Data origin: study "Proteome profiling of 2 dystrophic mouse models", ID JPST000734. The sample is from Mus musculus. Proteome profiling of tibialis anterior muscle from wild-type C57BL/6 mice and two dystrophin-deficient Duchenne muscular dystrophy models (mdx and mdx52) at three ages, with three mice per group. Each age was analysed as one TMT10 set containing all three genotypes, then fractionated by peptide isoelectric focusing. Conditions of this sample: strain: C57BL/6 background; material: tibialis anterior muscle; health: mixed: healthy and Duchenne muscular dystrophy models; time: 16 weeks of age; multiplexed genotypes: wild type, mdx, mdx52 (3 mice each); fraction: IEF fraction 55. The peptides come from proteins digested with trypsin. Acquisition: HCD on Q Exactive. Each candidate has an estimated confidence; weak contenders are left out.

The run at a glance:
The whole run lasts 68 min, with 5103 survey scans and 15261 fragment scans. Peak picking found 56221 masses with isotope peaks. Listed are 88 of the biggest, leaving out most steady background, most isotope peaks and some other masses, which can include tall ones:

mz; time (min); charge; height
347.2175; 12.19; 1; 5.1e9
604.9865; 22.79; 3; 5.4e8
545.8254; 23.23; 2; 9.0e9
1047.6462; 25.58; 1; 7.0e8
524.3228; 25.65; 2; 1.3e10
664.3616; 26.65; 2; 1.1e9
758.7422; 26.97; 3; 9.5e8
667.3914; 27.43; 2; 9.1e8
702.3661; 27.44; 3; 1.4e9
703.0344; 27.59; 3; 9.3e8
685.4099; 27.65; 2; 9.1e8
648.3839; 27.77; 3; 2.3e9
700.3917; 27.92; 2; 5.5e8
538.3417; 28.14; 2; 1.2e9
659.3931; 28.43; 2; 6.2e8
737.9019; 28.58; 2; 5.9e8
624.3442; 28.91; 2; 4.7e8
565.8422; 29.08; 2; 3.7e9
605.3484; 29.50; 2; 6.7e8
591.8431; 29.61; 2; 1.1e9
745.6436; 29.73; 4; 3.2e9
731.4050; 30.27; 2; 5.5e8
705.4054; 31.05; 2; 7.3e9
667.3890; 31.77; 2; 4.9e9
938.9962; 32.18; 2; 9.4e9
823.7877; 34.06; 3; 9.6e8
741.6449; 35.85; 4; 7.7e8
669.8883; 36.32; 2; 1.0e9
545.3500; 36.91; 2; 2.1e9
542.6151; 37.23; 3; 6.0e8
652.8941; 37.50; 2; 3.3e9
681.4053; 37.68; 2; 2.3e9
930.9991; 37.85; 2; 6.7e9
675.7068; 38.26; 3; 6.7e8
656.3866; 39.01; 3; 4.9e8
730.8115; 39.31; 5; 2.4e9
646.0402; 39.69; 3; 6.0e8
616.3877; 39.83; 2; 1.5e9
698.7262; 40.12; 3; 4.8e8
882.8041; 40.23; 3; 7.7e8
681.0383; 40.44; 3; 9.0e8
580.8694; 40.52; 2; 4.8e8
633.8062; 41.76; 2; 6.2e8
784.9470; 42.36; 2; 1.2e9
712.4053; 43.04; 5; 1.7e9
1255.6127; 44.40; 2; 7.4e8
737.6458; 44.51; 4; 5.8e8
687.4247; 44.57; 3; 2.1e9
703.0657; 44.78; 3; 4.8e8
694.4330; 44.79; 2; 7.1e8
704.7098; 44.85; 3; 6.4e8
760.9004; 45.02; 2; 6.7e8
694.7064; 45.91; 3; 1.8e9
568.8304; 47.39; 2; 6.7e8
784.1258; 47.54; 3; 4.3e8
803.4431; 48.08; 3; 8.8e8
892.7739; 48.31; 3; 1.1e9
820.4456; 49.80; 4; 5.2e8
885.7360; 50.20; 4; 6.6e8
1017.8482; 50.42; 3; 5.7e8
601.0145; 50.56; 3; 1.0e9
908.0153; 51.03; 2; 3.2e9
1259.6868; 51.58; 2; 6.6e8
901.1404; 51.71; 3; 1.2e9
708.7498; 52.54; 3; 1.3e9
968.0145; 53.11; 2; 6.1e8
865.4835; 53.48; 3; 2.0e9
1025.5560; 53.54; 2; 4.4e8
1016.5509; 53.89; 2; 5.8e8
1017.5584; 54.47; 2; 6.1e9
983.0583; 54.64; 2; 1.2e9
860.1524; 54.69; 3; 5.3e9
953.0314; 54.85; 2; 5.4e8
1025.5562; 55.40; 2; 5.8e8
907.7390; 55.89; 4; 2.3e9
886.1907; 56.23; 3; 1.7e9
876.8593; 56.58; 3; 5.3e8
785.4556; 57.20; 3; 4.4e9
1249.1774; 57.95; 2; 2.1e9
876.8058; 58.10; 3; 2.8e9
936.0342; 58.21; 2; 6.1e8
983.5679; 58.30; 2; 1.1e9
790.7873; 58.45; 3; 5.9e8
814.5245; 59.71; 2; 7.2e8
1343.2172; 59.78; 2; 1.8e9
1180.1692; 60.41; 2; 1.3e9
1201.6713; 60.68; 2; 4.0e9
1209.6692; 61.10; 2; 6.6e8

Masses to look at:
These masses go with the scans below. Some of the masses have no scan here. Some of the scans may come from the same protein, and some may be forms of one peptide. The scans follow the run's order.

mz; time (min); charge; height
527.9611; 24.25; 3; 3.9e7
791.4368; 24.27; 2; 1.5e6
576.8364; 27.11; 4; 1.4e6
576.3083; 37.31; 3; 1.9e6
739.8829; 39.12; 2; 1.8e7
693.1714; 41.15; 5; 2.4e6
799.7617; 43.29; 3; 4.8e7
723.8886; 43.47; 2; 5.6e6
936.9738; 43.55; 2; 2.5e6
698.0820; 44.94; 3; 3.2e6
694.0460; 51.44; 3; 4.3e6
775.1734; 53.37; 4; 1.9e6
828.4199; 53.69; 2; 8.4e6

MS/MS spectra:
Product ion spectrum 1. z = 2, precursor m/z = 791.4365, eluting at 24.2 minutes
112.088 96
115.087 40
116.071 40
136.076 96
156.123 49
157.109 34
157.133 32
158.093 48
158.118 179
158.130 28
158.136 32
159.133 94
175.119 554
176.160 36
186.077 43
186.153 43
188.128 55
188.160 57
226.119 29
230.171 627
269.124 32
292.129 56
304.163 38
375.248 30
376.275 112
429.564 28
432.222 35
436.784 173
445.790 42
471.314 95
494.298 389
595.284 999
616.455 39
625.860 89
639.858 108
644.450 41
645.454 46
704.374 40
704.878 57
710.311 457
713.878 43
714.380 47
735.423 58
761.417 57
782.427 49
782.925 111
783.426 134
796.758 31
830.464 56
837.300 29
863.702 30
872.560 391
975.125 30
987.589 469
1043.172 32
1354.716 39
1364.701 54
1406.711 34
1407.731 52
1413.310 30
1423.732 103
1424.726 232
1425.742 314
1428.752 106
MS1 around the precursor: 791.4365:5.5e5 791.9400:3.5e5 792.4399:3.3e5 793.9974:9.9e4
Fragment matches: 175.119 [y1] | 304.163 [y2] | 432.222 [y3] | 595.284 [y4] | 710.311 [y5] | 644.450 [b2] | 872.560 [b4] | 436.784 [b4^2] | 987.589 [b5] | 494.298 [b5^2] | 639.858 [b7^2] | 704.374 [b8^2] | 157.109 [y1-H2O] | 158.093 [y1-NH3] | 616.455 [a2] | 782.427 [precursor-H2O^2] | 782.925 [precursor-NH3^2] | 292.129 [internal YQ] | 112.088 [immonium R-NH3] | 136.076 [immonium Y] | 230.171 [whole tag] | 704.878 [b8^2 13C] | 783.426 [precursor-NH3^2 13C]
Best match: (tmt)-GK(tmt)LDDYQER
Reliability: 99%
From: Caprin-1 (Caprin1, Q60865)

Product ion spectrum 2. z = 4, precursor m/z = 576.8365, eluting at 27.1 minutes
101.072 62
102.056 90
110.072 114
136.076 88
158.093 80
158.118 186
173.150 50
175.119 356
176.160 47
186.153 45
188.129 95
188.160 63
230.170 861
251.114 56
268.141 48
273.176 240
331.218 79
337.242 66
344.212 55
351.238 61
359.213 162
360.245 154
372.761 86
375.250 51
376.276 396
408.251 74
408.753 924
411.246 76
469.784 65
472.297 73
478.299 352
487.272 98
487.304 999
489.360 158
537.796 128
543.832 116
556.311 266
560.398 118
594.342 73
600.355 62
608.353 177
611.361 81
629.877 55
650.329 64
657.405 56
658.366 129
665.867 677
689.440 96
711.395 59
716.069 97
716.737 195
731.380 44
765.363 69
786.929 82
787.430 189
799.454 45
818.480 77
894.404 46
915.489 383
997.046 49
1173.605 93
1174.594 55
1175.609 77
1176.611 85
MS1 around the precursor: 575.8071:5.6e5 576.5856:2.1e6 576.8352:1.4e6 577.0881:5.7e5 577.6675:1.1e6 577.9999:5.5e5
Fragment matches: 376.276 [y1] | 489.360 [y2] | 560.398 [y3] | 689.440 [y4] | 487.304 [y6^2] | 359.213 [b1] | 472.297 [b2] | 600.355 [b3] | 543.832 [b5^2] | 608.353 [b6^2] | 665.867 [b7^2] | 478.299 [y6-H2O^2] | 331.218 [a1] | 731.380 [internal K(tmt)EED] | 101.072 [immonium Q] | 102.056 [immonium E] | 230.170 [whole tag]
Best match: (tmt)-ELQK(tmt)EEDQREALK(tmt) as its M+1 isotope
Reliability: 99%
From: Cdc42-interacting protein 4 (Trip10, Q8CJ53)

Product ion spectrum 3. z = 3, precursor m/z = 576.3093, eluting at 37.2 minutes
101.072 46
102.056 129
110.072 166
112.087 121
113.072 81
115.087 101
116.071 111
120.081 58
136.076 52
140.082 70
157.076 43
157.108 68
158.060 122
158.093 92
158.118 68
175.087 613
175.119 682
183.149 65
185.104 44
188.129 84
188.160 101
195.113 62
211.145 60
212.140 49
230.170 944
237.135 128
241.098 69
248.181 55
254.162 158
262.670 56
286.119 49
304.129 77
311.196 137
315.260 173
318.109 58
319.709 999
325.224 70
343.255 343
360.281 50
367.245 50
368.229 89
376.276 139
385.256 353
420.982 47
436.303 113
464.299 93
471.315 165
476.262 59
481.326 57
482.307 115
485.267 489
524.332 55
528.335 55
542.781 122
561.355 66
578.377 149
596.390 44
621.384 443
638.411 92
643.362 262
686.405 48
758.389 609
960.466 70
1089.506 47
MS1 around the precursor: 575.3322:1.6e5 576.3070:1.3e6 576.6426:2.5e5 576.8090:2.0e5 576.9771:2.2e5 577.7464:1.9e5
Fragment matches: 175.119 [y1] | 385.256 [y3] | 638.411 [y5] | 319.709 [y5^2] | 485.267 [y7^2] | 542.781 [y8^2] | 343.255 [b1] | 471.315 [b2] | 528.335 [b3] | 643.362 [b4] | 758.389 [b5] | 960.466 [b6] | 1089.506 [b7] | 157.108 [y1-H2O] | 158.093 [y1-NH3] | 367.245 [y3-H2O] | 368.229 [y3-NH3] | 524.332 [y4-NH3] | 262.670 [y4-NH3^2] | 621.384 [y5-NH3] | 311.196 [y5-NH3^2] | 476.262 [y7-H2O^2] | 315.260 [a1] | 183.149 [internal PL-CO] | 211.145 [internal PL] | 254.162 [internal PR] | 318.109 [internal DW(ox)] | 464.299 [internal PRPL] | 101.072 [immonium Q] | 102.056 [immonium E] | 112.087 [immonium R-NH3] | 230.170 [whole tag]
Best match: (tmt)-IQGDDW(ox)EPRPLR
Reliability: 90%
From: BAG family molecular chaperone regulator 3 (Bag3, Q9JLV1)

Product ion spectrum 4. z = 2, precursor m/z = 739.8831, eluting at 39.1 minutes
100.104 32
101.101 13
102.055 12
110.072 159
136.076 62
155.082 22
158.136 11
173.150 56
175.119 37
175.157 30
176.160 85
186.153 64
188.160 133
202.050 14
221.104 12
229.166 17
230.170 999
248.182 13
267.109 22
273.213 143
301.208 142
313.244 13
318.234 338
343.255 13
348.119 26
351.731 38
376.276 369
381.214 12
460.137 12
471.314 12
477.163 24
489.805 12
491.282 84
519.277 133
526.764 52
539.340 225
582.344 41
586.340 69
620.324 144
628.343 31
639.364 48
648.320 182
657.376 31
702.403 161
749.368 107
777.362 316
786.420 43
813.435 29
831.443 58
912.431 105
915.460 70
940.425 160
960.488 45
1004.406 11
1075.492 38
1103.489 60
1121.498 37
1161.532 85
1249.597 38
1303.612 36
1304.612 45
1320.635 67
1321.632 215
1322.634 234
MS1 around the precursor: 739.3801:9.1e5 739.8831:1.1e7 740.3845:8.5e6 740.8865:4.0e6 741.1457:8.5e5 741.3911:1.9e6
Fragment matches: 376.276 [y1] | 539.340 [y2] | 702.403 [y3] | 831.443 [y4] | 960.488 [y5] | 301.208 [b1] | 519.277 [b2] | 648.320 [b3] | 777.362 [b4] | 940.425 [b5] | 1103.489 [b6] | 813.435 [y4-H2O] | 1161.532 [y6-NH3] | 273.213 [a1] | 491.282 [a2] | 620.324 [a3] | 749.368 [a4] | 912.431 [a5] | 1075.492 [a6] | 348.119 [internal W(diox)E] | 477.163 [internal W(diox)EE] | 102.055 [immonium E] | 136.076 [immonium Y] | 230.170 [whole tag]
Best match: (tmt)-AW(diox)EEYYK(tmt)
Reliability: 90%
From: Far upstream element-binding protein 1 (Fubp1, Q91WJ8) (or a close relative)

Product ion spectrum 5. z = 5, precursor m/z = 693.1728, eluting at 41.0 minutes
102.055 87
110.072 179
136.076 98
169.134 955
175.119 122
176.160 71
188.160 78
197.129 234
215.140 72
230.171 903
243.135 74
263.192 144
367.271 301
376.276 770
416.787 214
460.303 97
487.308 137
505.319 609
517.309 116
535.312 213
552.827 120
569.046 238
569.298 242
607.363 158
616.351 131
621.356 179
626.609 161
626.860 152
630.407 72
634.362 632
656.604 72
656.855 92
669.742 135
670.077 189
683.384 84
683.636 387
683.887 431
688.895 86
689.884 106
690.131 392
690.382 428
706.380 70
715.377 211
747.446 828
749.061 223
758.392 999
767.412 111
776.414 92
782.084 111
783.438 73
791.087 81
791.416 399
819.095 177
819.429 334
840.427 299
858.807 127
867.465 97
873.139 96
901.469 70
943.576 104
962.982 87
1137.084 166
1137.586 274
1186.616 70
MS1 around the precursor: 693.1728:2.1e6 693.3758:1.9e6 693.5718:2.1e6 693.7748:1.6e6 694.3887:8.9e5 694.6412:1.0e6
Fragment matches: 376.276 [y1] | 505.319 [y2] | 634.362 [y3] | 747.446 [y4] | 517.309 [b4^2] | 552.827 [b5^2] | 621.356 [b6^2] | 767.412 [b8^2] | 715.377 [b13^3] | 1137.084 [b14^2] | 758.392 [b14^3] | 1186.616 [b15^2] | 791.416 [b15^3] | 840.427 [b16^3] | 487.308 [y2-H2O] | 616.351 [y3-H2O] | 901.469 [b10-NH3^2] | 169.134 [internal PV-CO] | 197.129 [internal PV] | 215.140 [internal LE-CO] | 243.135 [internal LE] | 102.055 [immonium E] | 110.072 [immonium H] | 136.076 [immonium Y] | 230.171 [whole tag] | 1137.586 [b14^2 13C]
Best match: (tmt)-EK(tmt)VW(diox)AHYEERPVEEVM(ox)PVLEEK(tmt)
Reliability: 85%
From: Staphylococcal nuclease domain-containing protein 1 (Snd1, Q78PY7)

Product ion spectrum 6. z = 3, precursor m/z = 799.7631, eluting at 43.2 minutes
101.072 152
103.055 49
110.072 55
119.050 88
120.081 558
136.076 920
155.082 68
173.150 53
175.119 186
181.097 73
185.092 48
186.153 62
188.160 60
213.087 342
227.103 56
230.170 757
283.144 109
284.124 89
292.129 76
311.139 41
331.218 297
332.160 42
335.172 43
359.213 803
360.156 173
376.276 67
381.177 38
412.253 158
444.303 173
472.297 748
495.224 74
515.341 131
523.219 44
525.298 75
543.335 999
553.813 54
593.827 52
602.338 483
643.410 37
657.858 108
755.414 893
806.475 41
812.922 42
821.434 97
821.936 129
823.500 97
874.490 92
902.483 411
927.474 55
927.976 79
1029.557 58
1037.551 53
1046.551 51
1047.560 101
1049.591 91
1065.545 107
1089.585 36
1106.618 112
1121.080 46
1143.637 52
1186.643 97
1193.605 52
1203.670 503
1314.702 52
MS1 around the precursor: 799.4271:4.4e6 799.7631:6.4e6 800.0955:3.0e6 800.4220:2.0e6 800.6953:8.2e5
Fragment matches: 175.119 [y1] | 823.500 [y4] | 412.253 [y4^2] | 1049.591 [y6] | 525.298 [y6^2] | 1106.618 [y7] | 553.813 [y7^2] | 1203.670 [y8] | 602.338 [y8^2] | 821.434 [y11^2] | 927.474 [y13^2] | 359.213 [b1] | 472.297 [b2] | 543.335 [b3] | 755.414 [b5] | 902.483 [b6] | 1065.545 [b7] | 1193.605 [b8] | 643.410 [y3-NH3] | 806.475 [y4-NH3] | 1089.585 [y7-NH3] | 1186.643 [y8-NH3] | 593.827 [y8-NH3^2] | 1314.702 [y9-NH3] | 657.858 [y9-NH3^2] | 812.922 [y11-NH3^2] | 331.218 [a1] | 444.303 [a2] | 515.341 [a3] | 874.490 [a6] | 1037.551 [a7] | 155.082 [internal PG] | 185.092 [internal PD-CO] | 213.087 [internal PD] | 227.103 [internal PE] | 283.144 [internal FY-CO] | 284.124 [internal APD] | 292.129 [internal YQ] | 311.139 [internal FY] | 360.156 [internal PDF] | 381.177 [internal PGPE] | 523.219 [internal PDFY] | 101.072 [immonium Q] | 120.081 [immonium F] | 136.076 [immonium Y] | 230.170 [whole tag] | 821.936 [y11^2 13C] | 927.976 [y13^2 13C]
Best match: (tmt)-ELAPDFYQPGPEYQK(tmt)R as its M+1 isotope
Reliability: 99%
From: Junctophilin-2 (Jph2, Q9ET78)

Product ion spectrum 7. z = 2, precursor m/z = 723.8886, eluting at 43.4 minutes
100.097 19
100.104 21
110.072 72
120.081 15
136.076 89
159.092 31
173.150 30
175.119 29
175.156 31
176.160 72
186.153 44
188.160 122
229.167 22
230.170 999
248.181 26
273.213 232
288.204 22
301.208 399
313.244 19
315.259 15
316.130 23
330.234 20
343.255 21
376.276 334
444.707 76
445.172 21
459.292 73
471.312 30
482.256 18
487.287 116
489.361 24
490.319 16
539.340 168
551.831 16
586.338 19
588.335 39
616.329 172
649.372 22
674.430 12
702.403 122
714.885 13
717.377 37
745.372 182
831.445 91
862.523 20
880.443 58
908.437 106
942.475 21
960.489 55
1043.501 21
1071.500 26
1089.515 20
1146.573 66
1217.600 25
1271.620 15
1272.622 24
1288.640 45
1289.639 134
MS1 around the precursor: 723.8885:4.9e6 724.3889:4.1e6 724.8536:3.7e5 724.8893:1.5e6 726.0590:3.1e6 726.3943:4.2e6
Relative to scan 4, this peptide measures about 31.99 Da lighter. The peaks in common include that scan's b1, y1, y2, y3, y4 and y5. Shifted by that mass: that scan's b2 to 487.287, b3 to 616.329, b4 to 745.372, b5 to 908.437, b6 to 1071.500.
Fragment matches: 376.276 [y1] | 539.340 [y2] | 702.403 [y3] | 831.445 [y4] | 960.489 [y5] | 1146.573 [y6] | 301.208 [b1] | 487.287 [b2] | 616.329 [b3] | 745.372 [b4] | 908.437 [b5] | 1071.500 [b6] | 942.475 [y5-H2O] | 273.213 [a1] | 459.292 [a2] | 588.335 [a3] | 717.377 [a4] | 880.443 [a5] | 1043.501 [a6] | 714.885 [precursor-H2O^2] | 316.130 [internal WE] | 445.172 [internal WEE] | 136.076 [immonium Y] | 159.092 [immonium W] | 230.170 [whole tag]
Best match: (tmt)-AWEEYYK(tmt)
Reliability: 99%
From: Far upstream element-binding protein 1 (Fubp1, Q91WJ8) (or a close relative)

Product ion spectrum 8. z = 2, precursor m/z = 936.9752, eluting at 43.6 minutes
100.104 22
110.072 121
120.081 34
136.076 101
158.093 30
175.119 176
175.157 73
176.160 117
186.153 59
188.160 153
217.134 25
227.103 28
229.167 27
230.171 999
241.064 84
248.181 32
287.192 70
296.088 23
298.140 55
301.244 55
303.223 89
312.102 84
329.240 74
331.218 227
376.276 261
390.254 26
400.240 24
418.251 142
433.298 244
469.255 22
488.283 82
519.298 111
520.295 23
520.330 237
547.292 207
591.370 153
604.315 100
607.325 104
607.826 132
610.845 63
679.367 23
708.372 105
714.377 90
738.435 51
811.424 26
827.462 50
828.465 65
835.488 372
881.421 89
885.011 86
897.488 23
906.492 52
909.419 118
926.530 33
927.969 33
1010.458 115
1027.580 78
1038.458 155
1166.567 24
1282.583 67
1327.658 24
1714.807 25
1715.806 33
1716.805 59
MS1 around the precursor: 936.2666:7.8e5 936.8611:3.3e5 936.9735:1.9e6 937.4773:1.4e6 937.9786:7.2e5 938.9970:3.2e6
Fragment matches: 376.276 [y1] | 433.298 [y2] | 520.330 [y3] | 591.370 [y4] | 738.435 [y5] | 835.488 [y6] | 331.218 [b1] | 418.251 [b2] | 547.292 [b3] | 604.315 [b4] | 909.419 [b6] | 1038.458 [b7] | 1282.583 [b9] | 400.240 [b2-H2O] | 303.223 [a1] | 390.254 [a2] | 519.298 [a3] | 881.421 [a6] | 1010.458 [a7] | 927.969 [precursor-H2O^2] | 227.103 [internal EP] | 120.081 [immonium F] | 230.171 [whole tag]
Best match: (tmt)-TSEGSW(diox)EPFASGK(tmt)
Reliability: 90%
From: Transthyretin (Ttr, P07309)

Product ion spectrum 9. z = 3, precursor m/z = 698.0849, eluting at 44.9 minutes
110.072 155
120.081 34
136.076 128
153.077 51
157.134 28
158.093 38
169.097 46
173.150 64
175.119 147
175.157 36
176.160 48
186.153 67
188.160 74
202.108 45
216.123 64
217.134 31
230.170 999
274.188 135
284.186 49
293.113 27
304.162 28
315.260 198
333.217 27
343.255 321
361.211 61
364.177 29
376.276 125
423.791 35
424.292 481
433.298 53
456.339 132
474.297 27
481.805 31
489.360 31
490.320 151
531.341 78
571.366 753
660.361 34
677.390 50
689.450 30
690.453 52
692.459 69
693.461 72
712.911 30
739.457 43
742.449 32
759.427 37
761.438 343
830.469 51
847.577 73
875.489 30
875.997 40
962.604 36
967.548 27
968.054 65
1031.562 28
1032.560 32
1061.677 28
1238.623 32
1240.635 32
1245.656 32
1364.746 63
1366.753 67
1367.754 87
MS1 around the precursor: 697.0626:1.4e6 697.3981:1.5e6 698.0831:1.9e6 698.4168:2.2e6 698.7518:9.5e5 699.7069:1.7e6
Fragment matches: 376.276 [y1] | 433.298 [y2] | 490.320 [y3] | 847.577 [y4] | 424.292 [y4^2] | 962.604 [y5] | 481.805 [y5^2] | 1061.677 [y6] | 531.341 [y6^2] | 677.390 [y8^2] | 712.911 [y9^2] | 761.438 [y10^2] | 875.489 [y12^2] | 343.255 [b1] | 456.339 [b2] | 571.366 [b3] | 739.457 [b5] | 1031.562 [b7] | 1245.656 [b9] | 830.469 [b11^2] | 315.260 [a1] | 169.097 [internal PA] | 293.113 [internal YQ(deam)] | 136.076 [immonium Y] | 230.170 [whole tag] | 875.997 [y12^2 13C] | 1032.560 [b7 13C]
Best match: (tmt)-ILDPAYQ(deam)VDK(tmt)GGK(tmt)
Reliability: 90%
From: Myosin-binding protein C, slow-type (Mybpc1, Q6P6L5)

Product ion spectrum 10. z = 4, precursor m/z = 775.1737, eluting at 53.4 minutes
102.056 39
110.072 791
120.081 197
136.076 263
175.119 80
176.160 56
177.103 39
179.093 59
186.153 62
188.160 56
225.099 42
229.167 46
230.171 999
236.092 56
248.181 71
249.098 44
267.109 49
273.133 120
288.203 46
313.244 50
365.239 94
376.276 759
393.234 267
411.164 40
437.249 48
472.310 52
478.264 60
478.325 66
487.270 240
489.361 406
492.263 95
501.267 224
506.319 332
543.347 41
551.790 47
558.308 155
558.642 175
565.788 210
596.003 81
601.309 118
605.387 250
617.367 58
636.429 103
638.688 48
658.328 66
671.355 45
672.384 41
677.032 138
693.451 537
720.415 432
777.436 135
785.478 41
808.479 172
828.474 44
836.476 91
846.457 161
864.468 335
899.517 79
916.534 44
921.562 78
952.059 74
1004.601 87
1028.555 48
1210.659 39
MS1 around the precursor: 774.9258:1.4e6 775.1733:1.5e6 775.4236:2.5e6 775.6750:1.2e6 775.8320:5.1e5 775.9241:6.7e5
Fragment matches: 376.276 [y1] | 489.361 [y2] | 636.429 [y3] | 693.451 [y4] | 808.479 [y5] | 921.562 [y6] | 393.234 [b1] | 506.319 [b2] | 605.387 [b3] | 720.415 [b4] | 777.436 [b5] | 864.468 [b6] | 501.267 [b7^2] | 565.788 [b8^2] | 601.309 [b9^2] | 658.328 [b10^2] | 558.308 [b11^3] | 596.003 [b12^3] | 638.688 [b13^3] | 677.032 [b14^3] | 1004.601 [y7-CH4SO] | 846.457 [b6-H2O] | 492.263 [b7-H2O^2] | 365.239 [a1] | 478.325 [a2] | 836.476 [a6] | 225.099 [internal SH] | 249.098 [internal HE-H2O] | 267.109 [internal HE] | 411.164 [internal GSHE] | 472.310 [internal NK(tmt)] | 543.347 [internal ANK(tmt)] | 672.384 [internal EANK(tmt)] | 102.056 [immonium E] | 110.072 [immonium H] | 120.081 [immonium F] | 136.076 [immonium Y] | 230.171 [whole tag] | 558.642 [b11^3 13C]
Best match: (tmt)-YIVN(deam)GSHEANK(tmt)LQDM(ox)LDGFIK(tmt) as its M+1 isotope
Reliability: 90%
From: Eukaryotic translation initiation factor 5 (Eif5, P59325)

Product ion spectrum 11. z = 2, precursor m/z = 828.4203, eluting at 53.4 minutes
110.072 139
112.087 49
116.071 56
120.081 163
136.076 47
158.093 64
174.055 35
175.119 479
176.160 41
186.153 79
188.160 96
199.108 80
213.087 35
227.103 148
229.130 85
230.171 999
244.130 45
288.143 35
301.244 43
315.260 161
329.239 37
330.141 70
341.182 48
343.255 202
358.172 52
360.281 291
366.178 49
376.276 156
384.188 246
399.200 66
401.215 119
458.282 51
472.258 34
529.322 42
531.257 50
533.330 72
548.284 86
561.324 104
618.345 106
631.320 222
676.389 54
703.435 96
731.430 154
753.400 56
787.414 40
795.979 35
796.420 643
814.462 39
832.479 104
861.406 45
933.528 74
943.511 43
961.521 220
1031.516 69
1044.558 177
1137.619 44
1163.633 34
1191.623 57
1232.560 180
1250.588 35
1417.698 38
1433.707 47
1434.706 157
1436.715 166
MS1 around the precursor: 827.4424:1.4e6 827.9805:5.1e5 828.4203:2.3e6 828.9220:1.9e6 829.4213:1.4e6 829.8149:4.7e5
Fragment matches: 175.119 [y1] | 401.215 [y3] | 548.284 [y4] | 343.255 [b1] | 561.324 [b2] | 618.345 [b3] | 731.430 [b4] | 832.479 [b5] | 961.521 [b6] | 158.093 [y1-NH3] | 384.188 [y3-NH3] | 531.257 [y4-NH3] | 631.320 [y5-CH4SO] | 861.406 [y7-CH4SO] | 1031.516 [y9-CH4SO] | 814.462 [b5-H2O] | 943.511 [b6-H2O] | 1044.558 [b7-CH4SO] | 1191.623 [b8-CH4SO] | 315.260 [a1] | 533.330 [a2] | 703.435 [a4] | 933.528 [a6] | 796.420 [precursor-CH4SO^2] | 112.087 [immonium R-NH3] | 120.081 [immonium F] | 230.171 [whole tag]
Best match: (tmt)-LW(diox)GLTEM(ox)FPER
Reliability: 90%
From: Mitochondrial import receptor subunit TOM22 homolog (Tomm22, Q9CPQ3)

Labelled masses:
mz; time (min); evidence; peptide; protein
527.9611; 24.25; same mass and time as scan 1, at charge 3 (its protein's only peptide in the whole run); (tmt)-GK(tmt)LDDYQER; Caprin1 (rests on one peptide)
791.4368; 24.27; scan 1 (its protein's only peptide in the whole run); (tmt)-GK(tmt)LDDYQER; Caprin1 (rests on one peptide)
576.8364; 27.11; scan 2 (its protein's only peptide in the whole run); (tmt)-ELQK(tmt)EEDQREALK(tmt) as its M+1 isotope; Trip10 (rests on one peptide)
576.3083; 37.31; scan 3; (tmt)-IQGDDW(ox)EPRPLR; Bag3
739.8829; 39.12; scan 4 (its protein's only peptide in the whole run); (tmt)-AW(diox)EEYYK(tmt); Fubp1 (or a close relative) (rests on one peptide)
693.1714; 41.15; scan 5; (tmt)-EK(tmt)VW(diox)AHYEERPVEEVM(ox)PVLEEK(tmt); Snd1
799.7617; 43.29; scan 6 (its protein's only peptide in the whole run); (tmt)-ELAPDFYQPGPEYQK(tmt)R as its M+1 isotope; Jph2 (rests on one peptide)
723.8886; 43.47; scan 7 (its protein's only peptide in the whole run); (tmt)-AWEEYYK(tmt); Fubp1 (or a close relative) (rests on one peptide)
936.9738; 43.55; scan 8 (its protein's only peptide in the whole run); (tmt)-TSEGSW(diox)EPFASGK(tmt); Ttr (rests on one peptide)
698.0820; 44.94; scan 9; (tmt)-ILDPAYQ(deam)VDK(tmt)GGK(tmt); Mybpc1
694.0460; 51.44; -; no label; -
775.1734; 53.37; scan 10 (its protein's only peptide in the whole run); (tmt)-YIVN(deam)GSHEANK(tmt)LQDM(ox)LDGFIK(tmt) as its M+1 isotope; Eif5 (rests on one peptide)
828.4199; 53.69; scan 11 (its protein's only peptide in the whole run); (tmt)-LW(diox)GLTEM(ox)FPER; Tomm22 (rests on one peptide)